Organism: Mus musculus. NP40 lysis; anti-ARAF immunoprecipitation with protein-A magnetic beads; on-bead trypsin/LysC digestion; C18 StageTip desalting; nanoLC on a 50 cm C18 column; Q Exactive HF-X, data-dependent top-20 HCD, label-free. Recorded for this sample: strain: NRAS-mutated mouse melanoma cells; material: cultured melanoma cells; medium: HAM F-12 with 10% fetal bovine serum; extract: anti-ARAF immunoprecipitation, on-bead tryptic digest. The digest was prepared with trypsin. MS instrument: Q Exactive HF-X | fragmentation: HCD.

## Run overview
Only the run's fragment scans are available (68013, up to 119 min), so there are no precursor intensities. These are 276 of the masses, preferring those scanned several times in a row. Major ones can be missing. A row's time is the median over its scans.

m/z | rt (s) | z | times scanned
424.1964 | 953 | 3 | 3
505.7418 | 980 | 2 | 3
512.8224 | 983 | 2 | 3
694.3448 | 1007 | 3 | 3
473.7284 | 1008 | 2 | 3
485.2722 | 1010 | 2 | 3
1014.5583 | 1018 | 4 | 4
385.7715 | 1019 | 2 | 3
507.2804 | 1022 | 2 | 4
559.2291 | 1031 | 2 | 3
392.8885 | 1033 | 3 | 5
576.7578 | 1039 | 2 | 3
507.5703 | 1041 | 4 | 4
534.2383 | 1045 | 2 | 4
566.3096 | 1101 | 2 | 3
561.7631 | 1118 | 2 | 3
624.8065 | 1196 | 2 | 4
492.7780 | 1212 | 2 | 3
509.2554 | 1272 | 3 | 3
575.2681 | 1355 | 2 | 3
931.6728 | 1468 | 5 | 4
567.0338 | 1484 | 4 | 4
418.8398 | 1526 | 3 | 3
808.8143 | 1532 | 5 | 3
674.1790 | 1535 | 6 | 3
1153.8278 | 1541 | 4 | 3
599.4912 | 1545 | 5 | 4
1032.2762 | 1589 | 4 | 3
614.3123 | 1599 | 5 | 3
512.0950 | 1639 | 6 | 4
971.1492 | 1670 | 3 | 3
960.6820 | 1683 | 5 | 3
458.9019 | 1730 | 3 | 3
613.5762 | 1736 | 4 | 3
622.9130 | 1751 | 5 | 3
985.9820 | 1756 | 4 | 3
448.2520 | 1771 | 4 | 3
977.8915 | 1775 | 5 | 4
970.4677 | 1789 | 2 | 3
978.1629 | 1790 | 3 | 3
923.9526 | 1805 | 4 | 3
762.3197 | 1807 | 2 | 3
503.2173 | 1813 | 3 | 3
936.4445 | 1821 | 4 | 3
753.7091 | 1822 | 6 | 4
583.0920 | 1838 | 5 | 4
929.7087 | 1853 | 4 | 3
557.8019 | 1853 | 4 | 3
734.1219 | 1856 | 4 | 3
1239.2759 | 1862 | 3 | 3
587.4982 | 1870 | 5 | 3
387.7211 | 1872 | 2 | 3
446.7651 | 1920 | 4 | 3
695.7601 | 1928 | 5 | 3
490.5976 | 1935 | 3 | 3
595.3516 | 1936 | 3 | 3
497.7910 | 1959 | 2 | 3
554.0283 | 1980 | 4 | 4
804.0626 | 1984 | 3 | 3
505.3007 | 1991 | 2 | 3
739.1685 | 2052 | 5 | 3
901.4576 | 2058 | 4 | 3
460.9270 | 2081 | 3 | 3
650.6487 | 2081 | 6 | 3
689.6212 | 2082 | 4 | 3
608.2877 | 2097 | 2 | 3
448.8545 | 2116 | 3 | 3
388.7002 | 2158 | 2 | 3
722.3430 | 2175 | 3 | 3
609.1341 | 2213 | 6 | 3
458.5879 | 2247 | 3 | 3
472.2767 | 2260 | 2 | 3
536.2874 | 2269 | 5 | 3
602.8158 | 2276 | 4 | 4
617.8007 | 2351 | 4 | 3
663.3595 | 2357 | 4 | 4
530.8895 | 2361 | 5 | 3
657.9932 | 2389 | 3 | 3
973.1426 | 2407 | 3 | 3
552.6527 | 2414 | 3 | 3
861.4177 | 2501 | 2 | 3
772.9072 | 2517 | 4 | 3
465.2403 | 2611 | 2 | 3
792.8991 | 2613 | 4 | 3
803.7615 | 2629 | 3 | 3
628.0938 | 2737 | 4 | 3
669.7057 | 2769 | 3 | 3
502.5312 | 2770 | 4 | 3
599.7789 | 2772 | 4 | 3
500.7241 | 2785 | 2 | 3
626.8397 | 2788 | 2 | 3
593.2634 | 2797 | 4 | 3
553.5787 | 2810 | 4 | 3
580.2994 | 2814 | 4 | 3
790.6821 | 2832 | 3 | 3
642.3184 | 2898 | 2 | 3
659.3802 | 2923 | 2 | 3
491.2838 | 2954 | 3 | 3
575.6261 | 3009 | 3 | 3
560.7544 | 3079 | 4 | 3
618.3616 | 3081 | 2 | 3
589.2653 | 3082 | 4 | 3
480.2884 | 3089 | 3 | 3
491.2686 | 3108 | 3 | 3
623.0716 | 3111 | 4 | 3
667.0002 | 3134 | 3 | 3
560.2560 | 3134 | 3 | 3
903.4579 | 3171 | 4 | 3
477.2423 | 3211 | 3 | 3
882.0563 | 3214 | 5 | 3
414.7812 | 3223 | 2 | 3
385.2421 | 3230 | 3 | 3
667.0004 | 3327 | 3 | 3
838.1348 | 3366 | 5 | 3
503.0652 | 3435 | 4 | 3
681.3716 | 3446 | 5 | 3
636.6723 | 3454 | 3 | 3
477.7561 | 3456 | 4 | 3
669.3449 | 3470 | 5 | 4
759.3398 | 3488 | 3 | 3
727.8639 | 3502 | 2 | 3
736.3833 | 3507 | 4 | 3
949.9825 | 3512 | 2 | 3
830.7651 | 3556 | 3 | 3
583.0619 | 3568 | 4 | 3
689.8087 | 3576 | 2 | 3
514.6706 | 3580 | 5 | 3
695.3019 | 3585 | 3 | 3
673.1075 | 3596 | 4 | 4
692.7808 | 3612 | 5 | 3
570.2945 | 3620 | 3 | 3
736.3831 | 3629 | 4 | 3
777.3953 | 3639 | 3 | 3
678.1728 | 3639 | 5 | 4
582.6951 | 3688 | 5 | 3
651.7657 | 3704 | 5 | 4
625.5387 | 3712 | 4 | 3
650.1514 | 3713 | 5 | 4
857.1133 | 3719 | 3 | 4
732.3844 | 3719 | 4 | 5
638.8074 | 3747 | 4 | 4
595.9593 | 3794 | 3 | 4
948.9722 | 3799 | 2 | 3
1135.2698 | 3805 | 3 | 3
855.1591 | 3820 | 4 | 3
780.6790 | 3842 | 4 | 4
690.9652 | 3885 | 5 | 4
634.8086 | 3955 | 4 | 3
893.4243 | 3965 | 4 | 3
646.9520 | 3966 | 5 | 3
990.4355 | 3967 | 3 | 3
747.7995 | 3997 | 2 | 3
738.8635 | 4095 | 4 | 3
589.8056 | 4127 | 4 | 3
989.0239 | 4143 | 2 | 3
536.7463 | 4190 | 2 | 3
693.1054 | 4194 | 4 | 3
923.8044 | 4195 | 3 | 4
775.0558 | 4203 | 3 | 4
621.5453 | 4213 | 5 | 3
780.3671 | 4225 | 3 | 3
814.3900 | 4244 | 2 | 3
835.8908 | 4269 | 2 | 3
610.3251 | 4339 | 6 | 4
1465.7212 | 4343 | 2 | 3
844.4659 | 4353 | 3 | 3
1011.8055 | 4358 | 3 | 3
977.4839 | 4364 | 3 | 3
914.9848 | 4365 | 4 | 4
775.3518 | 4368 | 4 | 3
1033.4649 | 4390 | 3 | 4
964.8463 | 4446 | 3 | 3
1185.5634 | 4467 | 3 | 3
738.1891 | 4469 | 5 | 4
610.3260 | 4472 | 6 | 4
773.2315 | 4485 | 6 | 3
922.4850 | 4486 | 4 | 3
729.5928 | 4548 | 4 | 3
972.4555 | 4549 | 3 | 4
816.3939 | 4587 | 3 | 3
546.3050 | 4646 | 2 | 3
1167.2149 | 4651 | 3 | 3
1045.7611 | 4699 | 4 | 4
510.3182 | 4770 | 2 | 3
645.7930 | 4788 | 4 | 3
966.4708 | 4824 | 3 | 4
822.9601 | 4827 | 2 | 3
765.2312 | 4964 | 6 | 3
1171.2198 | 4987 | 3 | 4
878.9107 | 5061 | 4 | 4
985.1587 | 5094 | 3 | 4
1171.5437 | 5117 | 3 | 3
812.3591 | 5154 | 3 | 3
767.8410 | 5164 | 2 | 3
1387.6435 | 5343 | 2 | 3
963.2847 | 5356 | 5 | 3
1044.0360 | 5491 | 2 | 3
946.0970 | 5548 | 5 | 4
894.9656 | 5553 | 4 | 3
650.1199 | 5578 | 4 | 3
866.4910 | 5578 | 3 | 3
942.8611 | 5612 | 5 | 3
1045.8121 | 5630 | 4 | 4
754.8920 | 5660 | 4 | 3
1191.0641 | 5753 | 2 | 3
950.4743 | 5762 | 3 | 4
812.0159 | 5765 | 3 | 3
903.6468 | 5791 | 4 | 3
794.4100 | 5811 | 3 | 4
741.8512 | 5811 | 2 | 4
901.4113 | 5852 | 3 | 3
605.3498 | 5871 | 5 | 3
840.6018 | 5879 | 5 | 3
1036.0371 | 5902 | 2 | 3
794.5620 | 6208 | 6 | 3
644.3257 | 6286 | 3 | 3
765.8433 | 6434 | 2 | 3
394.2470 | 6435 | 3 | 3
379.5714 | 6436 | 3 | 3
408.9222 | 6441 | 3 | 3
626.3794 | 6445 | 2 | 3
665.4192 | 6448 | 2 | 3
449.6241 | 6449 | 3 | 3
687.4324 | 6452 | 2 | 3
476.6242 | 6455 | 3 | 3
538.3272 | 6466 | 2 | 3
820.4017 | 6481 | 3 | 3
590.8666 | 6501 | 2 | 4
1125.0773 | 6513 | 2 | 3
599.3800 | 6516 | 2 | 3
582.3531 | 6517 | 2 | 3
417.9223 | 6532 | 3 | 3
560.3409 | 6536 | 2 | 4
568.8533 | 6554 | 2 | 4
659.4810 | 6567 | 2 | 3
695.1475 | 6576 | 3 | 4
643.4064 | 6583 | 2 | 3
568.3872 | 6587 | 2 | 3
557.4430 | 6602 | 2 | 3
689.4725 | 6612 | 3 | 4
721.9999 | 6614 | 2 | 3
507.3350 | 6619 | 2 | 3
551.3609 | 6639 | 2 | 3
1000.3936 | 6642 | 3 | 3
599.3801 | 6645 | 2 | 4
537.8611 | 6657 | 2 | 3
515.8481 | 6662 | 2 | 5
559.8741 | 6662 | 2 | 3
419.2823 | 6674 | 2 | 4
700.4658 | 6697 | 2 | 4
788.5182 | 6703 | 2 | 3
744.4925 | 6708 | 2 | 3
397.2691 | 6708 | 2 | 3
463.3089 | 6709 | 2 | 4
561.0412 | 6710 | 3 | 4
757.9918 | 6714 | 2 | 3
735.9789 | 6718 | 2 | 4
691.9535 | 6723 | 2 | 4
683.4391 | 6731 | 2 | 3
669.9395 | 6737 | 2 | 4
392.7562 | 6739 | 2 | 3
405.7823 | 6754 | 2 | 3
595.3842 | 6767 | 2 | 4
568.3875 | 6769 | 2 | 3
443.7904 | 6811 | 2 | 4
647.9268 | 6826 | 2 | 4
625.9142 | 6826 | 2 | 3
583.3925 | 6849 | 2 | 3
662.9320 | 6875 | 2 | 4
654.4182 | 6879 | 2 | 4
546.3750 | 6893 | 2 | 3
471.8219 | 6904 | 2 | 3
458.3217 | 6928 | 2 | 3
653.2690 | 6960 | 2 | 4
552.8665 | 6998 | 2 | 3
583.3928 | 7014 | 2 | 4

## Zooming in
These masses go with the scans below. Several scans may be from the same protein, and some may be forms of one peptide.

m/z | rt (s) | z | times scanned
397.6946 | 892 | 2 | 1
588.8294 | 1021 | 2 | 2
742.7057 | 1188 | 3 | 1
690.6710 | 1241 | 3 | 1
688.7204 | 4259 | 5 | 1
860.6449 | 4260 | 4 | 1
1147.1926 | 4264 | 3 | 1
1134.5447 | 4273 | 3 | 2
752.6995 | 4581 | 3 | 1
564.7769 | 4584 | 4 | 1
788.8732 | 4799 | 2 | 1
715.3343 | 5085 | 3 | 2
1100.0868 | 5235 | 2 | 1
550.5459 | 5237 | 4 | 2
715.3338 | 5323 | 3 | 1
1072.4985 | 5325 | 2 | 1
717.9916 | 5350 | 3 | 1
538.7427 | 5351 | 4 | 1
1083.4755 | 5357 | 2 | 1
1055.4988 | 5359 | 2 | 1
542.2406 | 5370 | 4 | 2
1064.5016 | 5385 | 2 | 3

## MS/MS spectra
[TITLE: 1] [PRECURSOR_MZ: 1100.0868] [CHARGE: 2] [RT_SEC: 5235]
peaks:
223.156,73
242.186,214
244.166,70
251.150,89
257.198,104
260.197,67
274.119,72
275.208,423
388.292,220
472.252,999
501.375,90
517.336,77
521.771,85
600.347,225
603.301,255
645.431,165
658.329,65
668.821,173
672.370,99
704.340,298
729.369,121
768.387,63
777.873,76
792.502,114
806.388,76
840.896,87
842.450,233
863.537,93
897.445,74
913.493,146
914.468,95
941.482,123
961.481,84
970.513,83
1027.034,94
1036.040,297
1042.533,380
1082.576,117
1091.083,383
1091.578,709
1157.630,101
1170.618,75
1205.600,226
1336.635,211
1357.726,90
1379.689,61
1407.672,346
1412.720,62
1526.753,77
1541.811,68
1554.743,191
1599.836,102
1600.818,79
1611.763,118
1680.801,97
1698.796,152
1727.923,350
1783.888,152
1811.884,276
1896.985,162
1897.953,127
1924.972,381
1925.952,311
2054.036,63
Candidate peptides: no confident match

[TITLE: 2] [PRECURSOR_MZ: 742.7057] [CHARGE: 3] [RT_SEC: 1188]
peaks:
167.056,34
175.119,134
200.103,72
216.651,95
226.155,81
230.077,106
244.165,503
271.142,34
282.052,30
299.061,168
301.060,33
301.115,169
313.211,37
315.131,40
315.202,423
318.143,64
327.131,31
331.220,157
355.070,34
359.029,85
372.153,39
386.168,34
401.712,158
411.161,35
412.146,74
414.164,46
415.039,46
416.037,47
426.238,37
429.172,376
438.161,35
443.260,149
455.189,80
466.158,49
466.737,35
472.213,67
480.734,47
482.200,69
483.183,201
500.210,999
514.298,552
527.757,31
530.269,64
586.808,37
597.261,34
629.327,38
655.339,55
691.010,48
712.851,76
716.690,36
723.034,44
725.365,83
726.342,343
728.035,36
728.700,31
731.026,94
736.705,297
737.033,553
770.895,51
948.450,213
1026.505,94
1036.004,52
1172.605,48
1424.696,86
Candidate peptides: {"GTFSHRHHVLHDQEVDRR": 0.90}
Protein: 2-oxoglutarate dehydrogenase-like, mitochondrial (Ogdhl, B2RXT3)
Marked peaks:
- prec-NH3+++, 737.033
- prec-H2O+++, 736.705
- b16++, 948.450
- y6++, 401.712
- y2+, 331.220
- y1+, 175.119
- b17++, 1026.505
- b12+, 1424.696
- b12++, 712.851
- b8-NH3++, 472.213
- b9++, 530.269
- b11++, 655.339
- y12++, 770.895
- b10+, 1172.605
- b8++, 480.734
- y2-H2O+, 313.211
- b10++, 586.808
- y8++, 527.757

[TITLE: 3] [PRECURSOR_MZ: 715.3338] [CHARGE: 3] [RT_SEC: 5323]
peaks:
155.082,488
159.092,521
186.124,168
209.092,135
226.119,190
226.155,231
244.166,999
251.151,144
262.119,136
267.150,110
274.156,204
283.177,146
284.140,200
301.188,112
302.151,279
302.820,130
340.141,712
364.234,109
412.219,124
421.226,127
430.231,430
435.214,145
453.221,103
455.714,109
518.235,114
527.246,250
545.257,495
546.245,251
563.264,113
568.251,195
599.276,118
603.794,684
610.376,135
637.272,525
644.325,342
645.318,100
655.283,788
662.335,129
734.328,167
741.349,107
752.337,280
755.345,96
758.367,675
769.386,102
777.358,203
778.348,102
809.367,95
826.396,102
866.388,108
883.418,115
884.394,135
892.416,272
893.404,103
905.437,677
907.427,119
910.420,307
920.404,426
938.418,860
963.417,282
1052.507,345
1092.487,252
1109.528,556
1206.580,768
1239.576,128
Candidate peptides: {"HW[Oxidation]LDSPWPGFFNVDGEPK": 0.65, "H[Oxidation]WLDSPWPGFFNVDGEPK": 0.10, "something else": 0.25}
The fragments leave the site open.
Protein: 2-oxoglutarate dehydrogenase-like, mitochondrial (Ogdhl, B2RXT3), if the peptide is right
Marked peaks (first sequence):
- y2+, 244.166
- b7+, 938.418
- b5+, 655.283
- y11+, 1206.580
- b2+, 340.141
- y11++, 603.794
- y8+, 905.437
- y7+, 758.367
- y10+, 1109.528
- b5-H2O+, 637.272
- imm. W, 159.092
- y5+, 545.257
- internal PG, 155.082
- y4+, 430.231
- b7-H2O+, 920.404
- y9+, 1052.507
- y6+, 644.325
- a7+, 910.420
- b6+, 752.337
- internal PGF, 302.151
- b9+, 1092.487
- y5-H2O+, 527.246
- y2-H2O+, 226.155
- internal PW, 284.140
- b4+, 568.251
- b6-H2O+, 734.328
- b3-H2O+, 435.214
- internal FN, 262.119
- internal PGFFNV, 662.335
- y4-H2O+, 412.219
- b8++, 518.235
- internal PGFFN, 563.264
- y7-NH3+, 741.349
- b3+, 453.221

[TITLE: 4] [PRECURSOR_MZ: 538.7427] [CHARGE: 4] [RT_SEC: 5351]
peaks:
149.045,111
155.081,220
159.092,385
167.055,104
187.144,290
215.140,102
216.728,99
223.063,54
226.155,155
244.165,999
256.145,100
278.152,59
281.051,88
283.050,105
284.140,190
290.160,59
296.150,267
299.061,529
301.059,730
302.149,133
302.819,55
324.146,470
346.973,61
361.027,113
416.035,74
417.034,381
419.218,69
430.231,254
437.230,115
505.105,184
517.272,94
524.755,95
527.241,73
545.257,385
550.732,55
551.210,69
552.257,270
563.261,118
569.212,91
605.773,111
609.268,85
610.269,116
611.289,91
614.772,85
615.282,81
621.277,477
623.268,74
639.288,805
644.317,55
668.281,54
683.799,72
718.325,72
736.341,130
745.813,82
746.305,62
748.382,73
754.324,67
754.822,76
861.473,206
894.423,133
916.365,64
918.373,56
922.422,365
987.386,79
Candidate peptides: unidentified

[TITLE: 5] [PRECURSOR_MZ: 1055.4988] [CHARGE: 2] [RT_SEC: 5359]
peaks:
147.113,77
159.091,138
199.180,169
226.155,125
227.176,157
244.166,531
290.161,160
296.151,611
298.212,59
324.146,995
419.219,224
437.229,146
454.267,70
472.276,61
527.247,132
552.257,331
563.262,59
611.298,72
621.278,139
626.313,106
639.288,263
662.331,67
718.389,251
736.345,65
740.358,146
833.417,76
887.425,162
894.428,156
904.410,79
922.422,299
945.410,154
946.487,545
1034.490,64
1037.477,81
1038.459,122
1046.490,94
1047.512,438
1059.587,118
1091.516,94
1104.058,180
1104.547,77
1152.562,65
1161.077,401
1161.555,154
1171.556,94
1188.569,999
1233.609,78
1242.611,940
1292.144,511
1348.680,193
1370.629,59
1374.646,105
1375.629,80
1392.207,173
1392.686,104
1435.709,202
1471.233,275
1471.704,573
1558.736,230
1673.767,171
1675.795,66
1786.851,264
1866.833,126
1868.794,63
Candidate peptides: {"HWLDSPWPGFFNVD[Dehydrated]GEPK": 0.65, "HWLDSPWPGFFNVDGE[Dehydrated]PK": 0.25}
The fragments leave the site open.
Protein: 2-oxoglutarate dehydrogenase-like, mitochondrial (Ogdhl, B2RXT3)
Marked peaks (first sequence):
- y11+, 1188.569
- b2+, 324.146
- a2+, 296.151
- y13+, 1471.704
- y2+, 244.166
- b4+, 552.257
- b7+, 922.422
- y16+, 1786.851
- b5+, 639.288
- y14+, 1558.736
- b3-H2O+, 419.219
- y15+, 1673.767
- y8+, 887.425
- a7+, 894.428
- b3+, 437.229
- y7+, 740.358
- b5-H2O+, 621.278
- imm. W, 159.091
- y5+, 527.247
- b16+, 1866.833
- y2-H2O+, 226.155
- y6+, 626.313
- y12+, 1374.646
- y10+, 1091.516
- prec-H2O++, 1046.490
- b7-H2O+, 904.410
- y1+, 147.113
- a5+, 611.298
- internal PGFFNV, 662.331
- b6+, 736.345
- y9+, 1034.490
- internal PGFFN, 563.262
- b11+, 1370.629

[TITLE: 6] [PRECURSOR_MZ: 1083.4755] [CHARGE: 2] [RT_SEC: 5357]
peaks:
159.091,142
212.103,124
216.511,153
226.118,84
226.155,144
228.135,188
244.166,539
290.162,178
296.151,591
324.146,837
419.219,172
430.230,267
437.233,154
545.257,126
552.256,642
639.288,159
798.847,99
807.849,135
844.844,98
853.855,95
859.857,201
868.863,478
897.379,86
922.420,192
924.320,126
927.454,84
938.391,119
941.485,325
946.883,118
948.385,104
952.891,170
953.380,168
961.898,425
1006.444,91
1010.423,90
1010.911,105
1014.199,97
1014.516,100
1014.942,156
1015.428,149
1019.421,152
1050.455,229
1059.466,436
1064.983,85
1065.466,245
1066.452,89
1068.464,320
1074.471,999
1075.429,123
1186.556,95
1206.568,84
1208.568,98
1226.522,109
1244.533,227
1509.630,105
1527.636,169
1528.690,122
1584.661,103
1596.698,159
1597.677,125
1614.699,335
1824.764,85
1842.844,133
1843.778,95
Candidate peptides: {"HWLDSPWPGFFNVDGEPK + a calcium ion in place of two protons (+37.947 Da) (site open)": 0.90}
Protein: 2-oxoglutarate dehydrogenase-like, mitochondrial (Ogdhl, B2RXT3)
Marked peaks:
- prec-H2O++, 1074.471
- b2+, 324.146
- b4+, 552.256
- a2+, 296.151
- y2+, 244.166
- b14++, 868.863
- b16++, 961.898
- y14+, 1614.699
- y4+, 430.230
- y11+, 1244.533
- b14-H2O++, 859.857
- b7+, 922.420
- b3-H2O+, 419.219
- b16-H2O++, 952.891
- b16-NH3++, 953.380
- y14-H2O+, 1596.698
- b5+, 639.288
- y17++, 1014.942
- b3+, 437.233
- y2-H2O+, 226.155
- imm. W, 159.091
- y14++, 807.849
- y14-NH3+, 1597.677
- y11-H2O+, 1226.522
- y13-H2O+, 1509.630
- y14-H2O++, 798.847
- y17-NH3++, 1006.444
- b17++, 1010.423
- b15++, 897.379

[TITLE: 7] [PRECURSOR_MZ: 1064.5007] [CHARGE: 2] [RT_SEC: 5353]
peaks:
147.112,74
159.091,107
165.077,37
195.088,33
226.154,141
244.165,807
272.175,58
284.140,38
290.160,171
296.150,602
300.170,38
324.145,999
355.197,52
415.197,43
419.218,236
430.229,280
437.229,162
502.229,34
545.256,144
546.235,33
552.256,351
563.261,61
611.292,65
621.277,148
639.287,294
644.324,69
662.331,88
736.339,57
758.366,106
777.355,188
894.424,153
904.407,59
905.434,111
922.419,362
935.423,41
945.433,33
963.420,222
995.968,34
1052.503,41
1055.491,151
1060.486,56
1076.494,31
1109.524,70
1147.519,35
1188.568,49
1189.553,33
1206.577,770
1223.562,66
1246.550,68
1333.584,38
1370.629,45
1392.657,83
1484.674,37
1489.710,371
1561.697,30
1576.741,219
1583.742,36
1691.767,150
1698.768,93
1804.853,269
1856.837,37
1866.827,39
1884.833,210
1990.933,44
Against scan 6, this peptide measures about 37.95 Da lighter. The peaks in common include scan 6's b2+, b3+, b4+, b5+, b7+, y2+ and y4+. Moved by the same mass, divided by the ion's charge: scan 6's y11+ to 1206.577, y14+ to 1576.741, y17++ to 995.968.
Candidate peptides: {"HWLDSPWPGFFNVDGEPK": 0.99}
Protein: 2-oxoglutarate dehydrogenase-like, mitochondrial (Ogdhl, B2RXT3)
Marked peaks:
- b2+, 324.145
- y2+, 244.165
- y11+, 1206.577
- a2+, 296.150
- y13+, 1489.710
- b7+, 922.419
- b4+, 552.256
- b5+, 639.287
- y4+, 430.229
- y16+, 1804.853
- b3-H2O+, 419.218
- y14+, 1576.741
- b16+, 1884.833
- b3+, 437.229
- y16-NH3++, 894.424
- prec-H2O++, 1055.491
- y15+, 1691.767
- b5-H2O+, 621.277
- y5+, 545.256
- y2-H2O+, 226.154
- y8+, 905.434
- imm. W, 159.091
- y7+, 758.366
- b14+, 1698.768
- internal PGFFNV, 662.331
- y12+, 1392.657
- y1+, 147.112
- y10+, 1109.524
- y6+, 644.324
- b10+, 1223.562
- a5+, 611.292
- internal PGFFN, 563.261
- b7-H2O+, 904.407
- internal WL-CO, 272.175
- b6+, 736.339
- y3-H2O+, 355.197
- y11-H2O+, 1188.568
- b11+, 1370.629
- y17+, 1990.933
- internal WLD, 415.197
- y9+, 1052.503
- b16-H2O+, 1866.827
- internal WL, 300.170
- internal PW, 284.140
- a16+, 1856.837
- b12+, 1484.674
- b13+, 1583.742
- y17++, 995.968
- internal WLDS, 502.229
- y11-NH3+, 1189.553
- b9+, 1076.494

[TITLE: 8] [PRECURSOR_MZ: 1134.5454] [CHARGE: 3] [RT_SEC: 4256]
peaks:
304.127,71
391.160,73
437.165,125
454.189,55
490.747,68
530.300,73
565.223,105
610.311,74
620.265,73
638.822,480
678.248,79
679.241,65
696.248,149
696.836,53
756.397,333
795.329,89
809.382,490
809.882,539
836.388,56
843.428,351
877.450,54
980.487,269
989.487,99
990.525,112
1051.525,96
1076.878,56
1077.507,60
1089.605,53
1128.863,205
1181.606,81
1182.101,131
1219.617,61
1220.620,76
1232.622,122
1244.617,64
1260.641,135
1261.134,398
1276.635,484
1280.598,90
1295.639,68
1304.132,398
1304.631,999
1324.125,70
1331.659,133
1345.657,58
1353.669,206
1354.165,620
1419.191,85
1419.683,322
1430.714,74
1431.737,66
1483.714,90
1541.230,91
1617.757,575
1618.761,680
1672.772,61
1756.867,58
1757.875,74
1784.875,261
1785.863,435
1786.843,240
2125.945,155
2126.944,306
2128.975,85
Candidate peptides: {"SSFDQMVSGTSFQRLIPEDGPAAHSPEQVQR": 0.99}
Protein: 2-oxoglutarate dehydrogenase-like, mitochondrial (Ogdhl, B2RXT3)
Marked peaks:
- y24++ M+1, 1304.631
- y15+ M+1, 1618.761
- y25++ M+1, 1354.165
- y15+, 1617.757
- y15++ M+1, 809.882
- y15++, 809.382
- y12+, 1276.635
- y12++, 638.822
- y23++ M+1, 1261.134
- y24++, 1304.132
- y7+, 843.428
- y6+, 756.397
- y8+, 980.487
- b16+, 1784.875
- y25++, 1353.669
- prec-NH3+++, 1128.863
- y23++, 1260.641
- y21++ M+1, 1182.101
- b4+, 437.165
- b5+, 565.223
- y9+, 1051.525
- b29-H2O++, 1541.230
- b7+, 795.329
- y26++, 1419.191
- y21++, 1181.606
- b6-H2O+, 678.248
- y11+ M+1, 1220.620
- y11++, 610.311
- a16+ M+1, 1757.875
- internal FDQ, 391.160
- y4+, 530.300
- b3-H2O+, 304.127
- y8++, 490.747
- y24-NH3++, 1295.639
- b6-NH3+, 679.241
- y11+, 1219.617
- a16+, 1756.867
- b15++, 836.388

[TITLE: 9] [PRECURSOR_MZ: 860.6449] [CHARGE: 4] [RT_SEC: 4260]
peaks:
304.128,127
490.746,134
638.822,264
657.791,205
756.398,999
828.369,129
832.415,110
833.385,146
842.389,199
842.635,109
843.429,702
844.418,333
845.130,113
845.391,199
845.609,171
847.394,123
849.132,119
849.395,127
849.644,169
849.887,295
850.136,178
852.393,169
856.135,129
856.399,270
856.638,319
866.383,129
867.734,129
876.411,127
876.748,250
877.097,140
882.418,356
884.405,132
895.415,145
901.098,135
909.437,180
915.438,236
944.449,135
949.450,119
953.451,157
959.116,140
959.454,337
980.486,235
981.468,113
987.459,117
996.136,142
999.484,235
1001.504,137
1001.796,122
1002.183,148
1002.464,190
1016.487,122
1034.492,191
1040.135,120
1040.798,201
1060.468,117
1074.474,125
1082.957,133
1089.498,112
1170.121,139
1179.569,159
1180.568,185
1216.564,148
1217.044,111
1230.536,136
Candidate peptides: {"SSFDQMVSGTSFQRLIPEDGPAAHSPEQVQR with a calcium ion in place of two protons (+37.947 Da) (unlocalised)": 0.40, "something else": 0.60}
Protein: 2-oxoglutarate dehydrogenase-like, mitochondrial (Ogdhl, B2RXT3), if the peptide is right
Marked peaks:
- y6+, 756.398
- y7+, 843.429
- y24+++, 882.418
- y26+++ M+1, 959.454
- y12++, 638.822
- y25+++, 915.438
- y8+, 980.486
- y9-NH3+, 1034.492
- y26+++, 959.116
- b23++, 1230.536
- y8++, 490.746
- b24+++, 866.383
- prec-H2O++++, 856.135
- b3-H2O+, 304.128
- y27+++, 1001.796
- y28+++, 1040.135

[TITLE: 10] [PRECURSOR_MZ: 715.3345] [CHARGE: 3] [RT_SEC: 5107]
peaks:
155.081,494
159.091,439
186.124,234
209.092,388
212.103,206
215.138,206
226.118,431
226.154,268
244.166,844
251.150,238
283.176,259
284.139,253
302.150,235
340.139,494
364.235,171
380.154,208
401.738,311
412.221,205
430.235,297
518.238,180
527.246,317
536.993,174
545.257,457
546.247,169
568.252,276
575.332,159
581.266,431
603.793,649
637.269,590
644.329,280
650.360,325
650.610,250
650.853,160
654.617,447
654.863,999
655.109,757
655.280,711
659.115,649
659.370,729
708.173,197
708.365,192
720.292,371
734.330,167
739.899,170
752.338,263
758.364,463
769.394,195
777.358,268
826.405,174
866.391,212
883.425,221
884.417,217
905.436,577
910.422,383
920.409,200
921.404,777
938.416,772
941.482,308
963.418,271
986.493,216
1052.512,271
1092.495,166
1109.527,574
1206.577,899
Compared with scan 7, the neutral mass is about 15.99 Da heavier. The peaks in common include scan 7's y4+, y5+, y6+, y7+, y8+, y9+, y10+ and y11+. Moved by the same mass: scan 7's b2+ to 340.139, b4+ to 568.252, b5+ to 655.280, b6+ to 752.338, b7+ to 938.416.
Candidate peptides: {"HW[Oxidation]LDSPWPGFFNVDGEPK": 0.65, "H[Oxidation]WLDSPWPGFFNVDGEPK": 0.10, "something else": 0.25}
The fragments leave the site open.
Protein: 2-oxoglutarate dehydrogenase-like, mitochondrial (Ogdhl, B2RXT3), if the peptide is right
Marked peaks (first sequence):
- y11+, 1206.577
- y2+, 244.166
- b7+, 938.416
- b5+, 655.280
- y11++, 603.793
- b5-H2O+, 637.269
- y8+, 905.436
- y10+, 1109.527
- b2+, 340.139
- internal PG, 155.081
- y7+, 758.364
- y5+, 545.257
- imm. W, 159.091
- a7+, 910.422
- y5-H2O+, 527.246
- y4+, 430.235
- y6+, 644.329
- b4+, 568.252
- y9+, 1052.512
- y2-H2O+, 226.154
- b6+, 752.338
- internal PW, 284.139
- internal PGF, 302.150
- y4-H2O+, 412.221
- b7-H2O+, 920.409
- b8++, 518.238
- b6-H2O+, 734.330
- b9+, 1092.495

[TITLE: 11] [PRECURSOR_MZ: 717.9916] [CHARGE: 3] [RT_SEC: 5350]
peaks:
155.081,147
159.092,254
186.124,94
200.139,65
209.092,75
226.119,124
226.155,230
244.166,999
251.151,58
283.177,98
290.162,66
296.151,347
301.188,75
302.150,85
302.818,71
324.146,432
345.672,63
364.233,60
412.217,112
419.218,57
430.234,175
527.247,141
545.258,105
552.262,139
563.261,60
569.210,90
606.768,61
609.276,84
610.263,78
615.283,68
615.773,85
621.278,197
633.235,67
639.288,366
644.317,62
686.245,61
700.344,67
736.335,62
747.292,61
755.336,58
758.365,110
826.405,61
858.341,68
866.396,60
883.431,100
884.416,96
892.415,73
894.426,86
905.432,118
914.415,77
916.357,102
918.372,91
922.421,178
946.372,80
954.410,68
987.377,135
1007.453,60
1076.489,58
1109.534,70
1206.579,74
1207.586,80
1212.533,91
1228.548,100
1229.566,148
Candidate peptides: not identified

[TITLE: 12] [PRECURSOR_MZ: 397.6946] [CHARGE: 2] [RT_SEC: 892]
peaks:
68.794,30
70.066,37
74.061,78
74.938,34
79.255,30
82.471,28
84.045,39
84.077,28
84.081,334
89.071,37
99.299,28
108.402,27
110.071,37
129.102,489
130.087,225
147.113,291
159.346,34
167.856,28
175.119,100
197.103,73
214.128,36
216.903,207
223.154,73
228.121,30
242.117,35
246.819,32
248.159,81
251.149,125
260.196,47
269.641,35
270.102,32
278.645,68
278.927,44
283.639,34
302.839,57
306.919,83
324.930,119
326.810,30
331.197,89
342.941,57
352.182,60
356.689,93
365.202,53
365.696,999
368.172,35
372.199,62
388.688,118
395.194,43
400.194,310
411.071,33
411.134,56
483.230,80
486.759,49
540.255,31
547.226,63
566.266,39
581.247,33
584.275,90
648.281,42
Candidate peptides: {"GRADM[Oxidation]TK": 0.98}
Protein: 2-oxoglutarate dehydrogenase-like, mitochondrial (Ogdhl, B2RXT3)
Marked peaks:
- prec-CH4SO++, 365.696
- y1-H2O+, 129.102
- imm. K-NH3, 84.081
- b4+, 400.194
- y1+, 147.113
- y1-NH3+, 130.087
- prec-H2O++, 388.688
- b6-CH4SO+, 584.275
- y3-CH4SO+, 331.197
- y2+, 248.159
- b5-CH4SO+, 483.230
- imm. T, 74.061
- b2-NH3+, 197.103
- b5+, 547.226
- a4+, 372.199
- y3+, 395.194
- b6+, 648.281
- b2+, 214.128

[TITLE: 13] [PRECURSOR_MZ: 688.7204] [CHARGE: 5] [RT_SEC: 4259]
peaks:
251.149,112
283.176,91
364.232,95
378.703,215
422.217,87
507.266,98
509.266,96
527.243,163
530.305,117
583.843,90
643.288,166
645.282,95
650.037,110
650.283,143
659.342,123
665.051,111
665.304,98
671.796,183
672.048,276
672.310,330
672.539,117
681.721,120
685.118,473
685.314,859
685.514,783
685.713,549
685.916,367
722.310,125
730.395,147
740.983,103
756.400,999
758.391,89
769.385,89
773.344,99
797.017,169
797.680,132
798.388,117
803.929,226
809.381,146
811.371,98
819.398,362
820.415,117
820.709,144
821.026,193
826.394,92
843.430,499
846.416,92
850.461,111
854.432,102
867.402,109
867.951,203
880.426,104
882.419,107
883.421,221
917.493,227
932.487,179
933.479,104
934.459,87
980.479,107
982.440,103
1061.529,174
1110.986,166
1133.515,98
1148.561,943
Candidate peptides: {"SSFDQMVSGTSFQRLIPEDGPAAHSPEQVQR with a potassium ion in place of a proton (+37.956 Da) (unlocalised)": 0.40, "something else": 0.60}
Protein: 2-oxoglutarate dehydrogenase-like, mitochondrial (Ogdhl, B2RXT3), if the peptide is right
Marked peaks:
- y6+, 756.400
- prec-NH3^5, 685.314
- prec-NH3^5 M+1, 685.514
- prec-NH3^5 M+2, 685.713
- y7+, 843.430
- prec-H2O^5, 685.118
- prec-NH3^5 M+3, 685.916
- y6++, 378.703
- b20++, 1110.986
- y15++, 809.381
- y5+, 659.342
- y4+, 530.305
- y8+, 980.479
- y7-NH3+, 826.394
- y7++, 422.217

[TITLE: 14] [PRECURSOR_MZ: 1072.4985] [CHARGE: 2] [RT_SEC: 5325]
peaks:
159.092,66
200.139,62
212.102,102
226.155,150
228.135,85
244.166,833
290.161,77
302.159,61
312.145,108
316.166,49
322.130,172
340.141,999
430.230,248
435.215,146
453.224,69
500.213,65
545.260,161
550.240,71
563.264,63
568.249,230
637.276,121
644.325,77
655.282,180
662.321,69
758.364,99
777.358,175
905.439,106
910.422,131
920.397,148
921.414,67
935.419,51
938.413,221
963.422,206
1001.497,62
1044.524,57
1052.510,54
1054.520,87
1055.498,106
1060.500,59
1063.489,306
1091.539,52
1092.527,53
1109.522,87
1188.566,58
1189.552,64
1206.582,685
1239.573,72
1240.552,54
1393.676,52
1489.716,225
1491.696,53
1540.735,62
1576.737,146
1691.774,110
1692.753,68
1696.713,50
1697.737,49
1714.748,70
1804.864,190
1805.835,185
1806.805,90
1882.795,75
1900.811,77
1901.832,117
Relative to scan 7, this peptide measures about 16.00 Da heavier. The peaks in common include that scan's y8+, y9+, y10+, y11+, y13+, y14+, y15+ and y16+. Shifted by that mass: that scan's b2+ to 340.141, b3+ to 453.224, b4+ to 568.249, b5+ to 655.282, b7+ to 938.413.
Candidate peptides: {"HW[Oxidation]LDSPWPGFFNVDGEPK": 0.65, "H[Oxidation]WLDSPWPGFFNVDGEPK": 0.05, "something else": 0.30}
The fragments leave the site open.
Protein: 2-oxoglutarate dehydrogenase-like, mitochondrial (Ogdhl, B2RXT3), if the peptide is right
Marked peaks (first sequence):
- b2+, 340.141
- y2+, 244.166
- y11+, 1206.582
- prec-H2O++, 1063.489
- y4+, 430.230
- b4+, 568.249
- y13+, 1489.716
- b7+, 938.413
- y16+, 1804.864
- b5+, 655.282
- b2-H2O+, 322.130
- y5+, 545.260
- y2-H2O+, 226.155
- b7-H2O+, 920.397
- b3-H2O+, 435.215
- y14+, 1576.737
- a7+, 910.422
- b5-H2O+, 637.276
- y15+, 1691.774
- a2+, 312.145
- y8+, 905.439
- y7+, 758.364
- y10+, 1109.522
- b16+, 1900.811
- y6+, 644.325
- b16-H2O+, 1882.795
- b10+, 1239.573
- b4-H2O+, 550.240
- b14+, 1714.748
- b3+, 453.224
- imm. W, 159.092
- y11-NH3+, 1189.552
- internal PGFFN, 563.264
- y11-H2O+, 1188.566
- y9+, 1052.510
- internal W[Oxidation]L, 316.166
- b14-NH3+, 1697.737

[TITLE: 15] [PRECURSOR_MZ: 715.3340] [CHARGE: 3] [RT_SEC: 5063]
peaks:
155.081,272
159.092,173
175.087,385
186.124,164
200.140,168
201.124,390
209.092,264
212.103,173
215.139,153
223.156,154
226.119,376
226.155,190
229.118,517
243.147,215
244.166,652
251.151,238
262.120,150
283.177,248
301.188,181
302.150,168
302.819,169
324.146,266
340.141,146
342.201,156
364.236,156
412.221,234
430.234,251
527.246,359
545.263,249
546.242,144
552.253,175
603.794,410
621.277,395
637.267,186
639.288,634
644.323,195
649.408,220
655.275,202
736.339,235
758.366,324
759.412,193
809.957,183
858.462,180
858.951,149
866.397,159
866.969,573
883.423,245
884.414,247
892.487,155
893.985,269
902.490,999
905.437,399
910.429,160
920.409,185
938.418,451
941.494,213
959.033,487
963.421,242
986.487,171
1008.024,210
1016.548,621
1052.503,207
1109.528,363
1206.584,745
Relative to scan 7, the neutral mass is about 15.99 Da heavier. Recurring here: that scan's y4+, y5+, y6+, y7+, y8+, y9+, y10+ and y11+. Moved by the same mass: that scan's b7+ to 938.418.
Candidate peptides: {"HWLDSPW[Oxidation]PGFFNVDGEPK": 0.70, "something else": 0.30}
Protein: 2-oxoglutarate dehydrogenase-like, mitochondrial (Ogdhl, B2RXT3), if the peptide is right
Marked peaks:
- y11+, 1206.584
- y2+, 244.166
- b5+, 639.288
- b7+, 938.418
- y11++, 603.794
- y8+, 905.437
- b5-H2O+, 621.277
- y10+, 1109.528
- y5-H2O+, 527.246
- y7+, 758.366
- b2+, 324.146
- y4+, 430.234
- y5+, 545.263
- b6+, 736.339
- y4-H2O+, 412.221
- y9+, 1052.503
- y6+, 644.323
- y2-H2O+, 226.155
- b7-H2O+, 920.409
- b4+, 552.253
- imm. W, 159.092
- internal PGF, 302.150

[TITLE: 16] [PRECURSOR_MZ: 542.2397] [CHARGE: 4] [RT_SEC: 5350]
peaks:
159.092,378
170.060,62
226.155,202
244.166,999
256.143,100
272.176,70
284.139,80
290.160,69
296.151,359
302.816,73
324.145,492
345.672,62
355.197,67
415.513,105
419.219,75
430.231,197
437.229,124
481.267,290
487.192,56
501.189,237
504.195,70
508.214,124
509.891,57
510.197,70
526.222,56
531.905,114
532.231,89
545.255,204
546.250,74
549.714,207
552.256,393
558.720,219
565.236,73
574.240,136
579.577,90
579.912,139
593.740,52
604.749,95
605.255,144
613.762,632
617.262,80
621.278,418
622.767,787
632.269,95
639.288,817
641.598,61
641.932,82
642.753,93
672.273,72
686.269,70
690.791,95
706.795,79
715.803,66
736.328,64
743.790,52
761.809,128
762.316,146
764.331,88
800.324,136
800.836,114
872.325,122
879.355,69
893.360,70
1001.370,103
The same neutral mass and time as scan 6, whose b2+, b3+, b4+, b5+, y2+ and y4+ are here too. So this is probably the same peptide, although on its own this scan gives no match.
Candidate peptides: unidentified

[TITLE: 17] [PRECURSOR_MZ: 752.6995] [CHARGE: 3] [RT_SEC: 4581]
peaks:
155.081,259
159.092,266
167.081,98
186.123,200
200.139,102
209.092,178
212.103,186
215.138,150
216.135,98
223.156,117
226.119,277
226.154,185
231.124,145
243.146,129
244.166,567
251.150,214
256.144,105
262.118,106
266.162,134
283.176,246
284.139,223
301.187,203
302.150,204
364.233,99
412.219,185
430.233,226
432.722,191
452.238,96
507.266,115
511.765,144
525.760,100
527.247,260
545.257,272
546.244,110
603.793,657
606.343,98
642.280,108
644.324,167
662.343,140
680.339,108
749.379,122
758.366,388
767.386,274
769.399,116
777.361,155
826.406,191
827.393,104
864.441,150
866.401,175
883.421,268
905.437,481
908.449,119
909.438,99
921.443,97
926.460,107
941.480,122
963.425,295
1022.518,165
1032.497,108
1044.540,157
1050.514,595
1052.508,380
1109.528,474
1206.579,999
Against scan 7, this peptide measures about 128.09 Da heavier. The peaks in common include scan 7's y4+, y5+, y6+, y7+, y8+, y9+, y10+ and y11+. Shifted by that mass: that scan's b2+ to 452.238 (b3+ here), b5+ to 767.386 (b6+ here), b6+ to 864.441 (b7+ here), b7+ to 1050.514 (b8+ here).
Candidate peptides: {"KHWLDSPWPGFFNVDGEPK": 0.98}
Protein: 2-oxoglutarate dehydrogenase-like, mitochondrial (Ogdhl, B2RXT3)
Marked peaks:
- y11+, 1206.579
- y11++, 603.793
- b8+, 1050.514
- y2+, 244.166
- y8+, 905.437
- y10+, 1109.528
- y7+, 758.366
- y9+, 1052.508
- b6+, 767.386
- y5+, 545.257
- imm. W, 159.092
- y5-H2O+, 527.247
- internal PG, 155.081
- y4+, 430.233
- internal PW, 284.139
- internal PGF, 302.150
- b7++, 432.722
- y4-H2O+, 412.219
- y2-H2O+, 226.154
- y6+, 644.324
- a8+, 1022.518
- b7+, 864.441
- b5-H2O+, 662.343
- b2+, 266.162
- b6-H2O+, 749.379
- b8-H2O+, 1032.497
- internal FN, 262.118
- internal PW-CO, 256.144
- b8++, 525.760
- b3+, 452.238

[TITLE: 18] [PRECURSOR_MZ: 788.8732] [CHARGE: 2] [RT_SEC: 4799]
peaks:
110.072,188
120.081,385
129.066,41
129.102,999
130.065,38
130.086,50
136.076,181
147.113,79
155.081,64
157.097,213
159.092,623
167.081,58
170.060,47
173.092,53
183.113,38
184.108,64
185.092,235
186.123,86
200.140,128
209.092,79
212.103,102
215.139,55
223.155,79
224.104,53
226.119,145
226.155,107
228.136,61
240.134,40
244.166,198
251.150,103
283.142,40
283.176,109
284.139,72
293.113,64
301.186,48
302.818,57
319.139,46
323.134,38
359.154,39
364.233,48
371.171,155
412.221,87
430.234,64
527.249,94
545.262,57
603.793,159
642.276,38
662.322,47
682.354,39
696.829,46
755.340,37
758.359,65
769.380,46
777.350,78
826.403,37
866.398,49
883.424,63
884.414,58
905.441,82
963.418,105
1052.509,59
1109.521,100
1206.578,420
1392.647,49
Compared with scan 7, the neutral mass is about 551.25 Da lighter. The peaks in common include that scan's y4+, y5+, y7+, y8+, y9+, y10+, y11+ and y12+. Shifted by that mass: scan 7's b7+ to 371.171 (b3+ here).
Candidate peptides: {"SPWPGFFNVDGEPK": 0.95}
Protein: 2-oxoglutarate dehydrogenase-like, mitochondrial (Ogdhl, B2RXT3)
Marked peaks:
- y1-H2O+, 129.102
- imm. W, 159.092
- y11+, 1206.578
- imm. F, 120.081
- b2+, 185.092
- a2+, 157.097
- y2+, 244.166
- y11++, 603.793
- b3+, 371.171
- y2-H2O+, 226.155
- y10+, 1109.521
- y5-H2O+, 527.249
- y4-H2O+, 412.221
- y8+, 905.441
- y1+, 147.113
- internal PW, 284.139
- y7+, 758.359
- y4+, 430.234
- internal PG, 155.081
- y9+, 1052.509
- b2-H2O+, 167.081
- y5+, 545.262
- y1-NH3+, 130.086
- y12+, 1392.647
- y12++, 696.829

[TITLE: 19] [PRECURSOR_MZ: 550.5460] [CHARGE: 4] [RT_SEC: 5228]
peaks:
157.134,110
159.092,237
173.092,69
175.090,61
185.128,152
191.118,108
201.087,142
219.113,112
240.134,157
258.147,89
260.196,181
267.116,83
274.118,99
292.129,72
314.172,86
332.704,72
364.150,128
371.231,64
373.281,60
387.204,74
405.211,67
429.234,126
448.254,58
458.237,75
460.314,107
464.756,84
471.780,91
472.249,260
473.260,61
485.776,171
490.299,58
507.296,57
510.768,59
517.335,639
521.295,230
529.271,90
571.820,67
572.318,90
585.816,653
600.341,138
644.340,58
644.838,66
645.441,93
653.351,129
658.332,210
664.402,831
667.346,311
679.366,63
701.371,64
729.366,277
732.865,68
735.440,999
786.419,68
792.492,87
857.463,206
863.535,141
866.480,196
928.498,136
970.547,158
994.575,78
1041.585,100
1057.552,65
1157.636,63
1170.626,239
Candidate peptides: {"KRTVDWALAEYMAFGSLLK": 0.99}
Protein: 2-oxoglutarate dehydrogenase-like, mitochondrial (Ogdhl, B2RXT3)
Marked peaks:
- y7+, 735.440
- y6+, 664.402
- b10++, 585.816
- y5+, 517.335
- b11++, 667.346
- internal RTVD, 472.249
- b10+, 1170.626
- imm. W, 159.092
- b9++, 521.295
- b7+, 857.463
- y8+, 866.480
- y2+, 260.196
- b8++, 485.776
- b8+, 970.547
- internal AL, 185.128
- internal AE, 201.087
- b5+, 600.341
- internal AEY, 364.150
- b7++, 429.234
- internal AF, 219.113
- internal AL-CO, 157.134
- internal AF-CO, 191.118
- y4+, 460.314
- b9+, 1041.585
- internal FGS-H2O, 274.118
- internal LAE, 314.172
- y6++, 332.704
- internal FGS, 292.129
- internal AE-CO, 173.092
- b12++, 732.865
- b6+, 786.419
- internal FGSL, 405.211
- internal GSLL, 371.231
- y3+, 373.281

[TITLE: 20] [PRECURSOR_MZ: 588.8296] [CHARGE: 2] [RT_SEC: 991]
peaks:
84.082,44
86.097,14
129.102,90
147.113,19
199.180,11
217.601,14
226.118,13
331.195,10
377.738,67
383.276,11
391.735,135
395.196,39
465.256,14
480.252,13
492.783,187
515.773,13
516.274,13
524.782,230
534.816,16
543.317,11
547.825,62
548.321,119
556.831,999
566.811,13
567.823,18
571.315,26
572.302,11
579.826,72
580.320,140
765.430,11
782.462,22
Against scan 12, the neutral mass is about 382.27 Da heavier. Recurring here: scan 12's y1+ and y3+. Shifted by that mass: that scan's b4+ to 782.462 (b7+ here).
Candidate peptides: {"ILRGRADM[Oxidation]TK": 0.90}
Protein: 2-oxoglutarate dehydrogenase-like, mitochondrial (Ogdhl, B2RXT3)
Marked peaks:
- prec-CH4SO++, 556.831
- prec-NH3++, 580.320
- b7++, 391.735
- y1-H2O+, 129.102
- prec-H2O++, 579.826
- imm. K-NH3, 84.082
- y3+, 395.196
- b7+, 782.462
- y1+, 147.113
- b8++, 465.256
- imm. L/I, 86.097
- b9++ M+1, 516.274
- b9++, 515.773
- b7-NH3+, 765.430
- a2+, 199.180
- b3+, 383.276
- y3-CH4SO+, 331.195

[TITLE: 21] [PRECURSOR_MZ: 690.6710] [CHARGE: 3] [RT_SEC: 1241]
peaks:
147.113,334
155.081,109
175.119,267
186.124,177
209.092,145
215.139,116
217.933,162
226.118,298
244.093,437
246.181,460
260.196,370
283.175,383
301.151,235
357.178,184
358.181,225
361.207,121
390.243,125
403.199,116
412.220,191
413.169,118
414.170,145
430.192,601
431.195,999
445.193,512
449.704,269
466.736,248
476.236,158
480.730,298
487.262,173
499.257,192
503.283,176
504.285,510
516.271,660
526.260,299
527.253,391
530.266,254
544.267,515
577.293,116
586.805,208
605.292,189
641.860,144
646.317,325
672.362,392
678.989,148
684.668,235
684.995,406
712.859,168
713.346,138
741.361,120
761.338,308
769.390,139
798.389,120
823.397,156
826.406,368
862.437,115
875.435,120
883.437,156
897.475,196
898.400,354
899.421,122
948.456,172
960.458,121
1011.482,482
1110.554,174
Relative to scan 2, the neutral mass is about 156.10 Da lighter. Recurring here: scan 2's b8++, b9++, b10++, b12++, b16++ and y1+. Moved by the same mass, divided by the ion's charge: that scan's y8++ to 449.704 (y7++ here).
Candidate peptides: {"GTFSHRHHVLHDQEVDR": 0.90}
Protein: 2-oxoglutarate dehydrogenase-like, mitochondrial (Ogdhl, B2RXT3)
Marked peaks:
- y8+, 1011.482
- prec-NH3+++, 684.995
- y7+, 898.400
- y5+, 646.317
- y6+, 761.338
- b8++, 480.730
- y7++, 449.704
- y1+, 175.119
- b9++, 530.266
- prec-H2O+++, 684.668
- b10++, 586.805
- internal QEV, 357.178
- y9+, 1110.554
- b16++, 948.456
- b12++, 712.859
- b7+, 823.397
- b8+, 960.458
- b7-H2O++, 403.199

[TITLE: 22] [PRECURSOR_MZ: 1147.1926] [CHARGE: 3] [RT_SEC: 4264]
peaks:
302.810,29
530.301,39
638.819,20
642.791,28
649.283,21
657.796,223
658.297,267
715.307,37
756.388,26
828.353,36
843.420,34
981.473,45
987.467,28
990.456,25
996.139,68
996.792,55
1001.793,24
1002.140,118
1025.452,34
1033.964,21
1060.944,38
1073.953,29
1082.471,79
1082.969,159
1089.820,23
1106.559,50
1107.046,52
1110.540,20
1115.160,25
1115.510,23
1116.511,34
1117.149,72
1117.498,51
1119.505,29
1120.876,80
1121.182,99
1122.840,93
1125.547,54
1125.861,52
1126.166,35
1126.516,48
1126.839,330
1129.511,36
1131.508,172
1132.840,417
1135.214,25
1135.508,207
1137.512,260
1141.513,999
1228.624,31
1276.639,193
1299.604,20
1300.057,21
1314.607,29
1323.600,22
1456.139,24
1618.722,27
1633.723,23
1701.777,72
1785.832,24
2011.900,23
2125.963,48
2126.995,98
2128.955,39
Candidate peptides: {"SSFDQMVSGTSFQRLIPEDGPAAHSPEQVQR with a calcium ion in place of two protons (+37.947 Da); the site is not settled": 0.40, "something else": 0.60}
Protein: 2-oxoglutarate dehydrogenase-like, mitochondrial (Ogdhl, B2RXT3), if the peptide is right
Marked peaks:
- prec-NH3+++, 1141.513
- y12+, 1276.639
- b19++ M+1, 1082.969
- b19++, 1082.471
- y4+, 530.301
- y13++, 715.307
- y15++, 828.353
- y7+, 843.420
- b19-NH3++, 1073.953
- y24-NH3++, 1314.607
- y6+, 756.388
- y12++, 638.819

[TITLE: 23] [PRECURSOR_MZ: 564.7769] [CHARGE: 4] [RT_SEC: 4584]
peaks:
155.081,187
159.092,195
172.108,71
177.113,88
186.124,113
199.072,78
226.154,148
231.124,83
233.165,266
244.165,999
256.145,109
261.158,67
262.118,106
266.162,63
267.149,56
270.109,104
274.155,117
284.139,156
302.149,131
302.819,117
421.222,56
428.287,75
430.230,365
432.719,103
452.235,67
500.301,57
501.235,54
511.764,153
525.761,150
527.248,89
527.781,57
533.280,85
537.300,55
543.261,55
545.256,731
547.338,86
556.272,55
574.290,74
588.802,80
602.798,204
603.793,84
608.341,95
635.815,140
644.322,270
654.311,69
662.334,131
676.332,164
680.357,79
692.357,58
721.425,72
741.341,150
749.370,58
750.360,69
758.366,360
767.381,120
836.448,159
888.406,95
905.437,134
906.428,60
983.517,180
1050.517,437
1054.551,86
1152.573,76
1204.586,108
The same neutral mass as scan 17, in a different charge state and at about the same time. The peaks in common include that scan's b8++, y2+, y4+, y5+, y6+, y7+, y8+ and y11++.
Candidate peptides: {"KHWLDSPWPGFFNVDGEPK": 0.99}
Protein: 2-oxoglutarate dehydrogenase-like, mitochondrial (Ogdhl, B2RXT3)
Marked peaks:
- y2+, 244.165
- y5+, 545.256
- b8+, 1050.517
- y4+, 430.230
- y7+, 758.366
- y6+, 644.322
- b10++, 602.798
- imm. W, 159.092
- internal PG, 155.081
- b11++, 676.332
- internal PW, 284.139
- b8++, 525.761
- y7-NH3+, 741.341
- y2-H2O+, 226.154
- y8+, 905.437
- internal PGF, 302.149
- b5-H2O+, 662.334
- b6+, 767.381
- internal PW-CO, 256.145
- b10+, 1204.586
- internal FN, 262.118
- b7++, 432.719
- y8-NH3+, 888.406
- y5-H2O+, 527.248
- y11++, 603.793
- b5+, 680.357
- b9++, 574.290
- b6-NH3+, 750.360
- b3+, 452.235
- b2+, 266.162
- b6-H2O+, 749.370

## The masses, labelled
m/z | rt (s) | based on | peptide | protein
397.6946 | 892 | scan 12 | GRADM[Oxidation]TK | Ogdhl
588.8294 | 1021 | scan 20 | ILRGRADM[Oxidation]TK | Ogdhl
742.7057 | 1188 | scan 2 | GTFSHRHHVLHDQEVDRR | Ogdhl
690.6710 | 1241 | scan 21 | GTFSHRHHVLHDQEVDR | Ogdhl
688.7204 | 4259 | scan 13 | SSFDQMVSGTSFQRLIPEDGPAAHSPEQVQR and a potassium ion in place of a proton (+37.956 Da), position not fixed by the fragments (only a guess) | Ogdhl, if the peptide is right
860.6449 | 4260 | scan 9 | SSFDQMVSGTSFQRLIPEDGPAAHSPEQVQR with a calcium ion in place of two protons (+37.947 Da); the site is not settled (only a guess) | Ogdhl, if the peptide is right
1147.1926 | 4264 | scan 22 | SSFDQMVSGTSFQRLIPEDGPAAHSPEQVQR and a calcium ion in place of two protons (+37.947 Da), position not fixed by the fragments (only a guess) | Ogdhl, if the peptide is right
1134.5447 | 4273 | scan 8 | SSFDQMVSGTSFQRLIPEDGPAAHSPEQVQR | Ogdhl
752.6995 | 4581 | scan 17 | KHWLDSPWPGFFNVDGEPK | Ogdhl
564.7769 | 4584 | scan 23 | KHWLDSPWPGFFNVDGEPK | Ogdhl
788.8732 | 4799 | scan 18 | SPWPGFFNVDGEPK | Ogdhl
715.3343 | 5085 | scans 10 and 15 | HWLDSPW[Oxidation]PGFFNVDGEPK (uncertain) | Ogdhl, if the peptide is right
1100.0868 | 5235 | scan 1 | unknown | -
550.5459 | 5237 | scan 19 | KRTVDWALAEYMAFGSLLK | Ogdhl
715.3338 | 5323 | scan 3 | HW[Oxidation]LDSPWPGFFNVDGEPK (uncertain) | Ogdhl, if the peptide is right
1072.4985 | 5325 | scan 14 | HW[Oxidation]LDSPWPGFFNVDGEPK (uncertain) | Ogdhl, if the peptide is right
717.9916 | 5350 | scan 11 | unknown | -
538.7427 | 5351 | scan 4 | unknown | -
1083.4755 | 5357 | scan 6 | HWLDSPWPGFFNVDGEPK plus a calcium ion in place of two protons (+37.947 Da), site not determined | Ogdhl
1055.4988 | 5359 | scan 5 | HWLDSPWPGFFNVD[Dehydrated]GEPK (site uncertain) | Ogdhl
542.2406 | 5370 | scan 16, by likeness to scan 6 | HWLDSPWPGFFNVDGEPK plus a calcium ion in place of two protons (+37.947 Da), site not determined | Ogdhl
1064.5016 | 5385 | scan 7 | HWLDSPWPGFFNVDGEPK | Ogdhl

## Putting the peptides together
- Scans 2, 5, 6, 7, 8, 12, 17, 18, 19, 20, 21 and 23: 9 peptides of 2-oxoglutarate dehydrogenase-like, mitochondrial (Ogdhl, B2RXT3). These scans cover residues 569-587, 625-653, 668-685 and 856-886 of its 1010 residues. Scans 3, 9, 10, 13, 14, 15 and 22 may belong here too.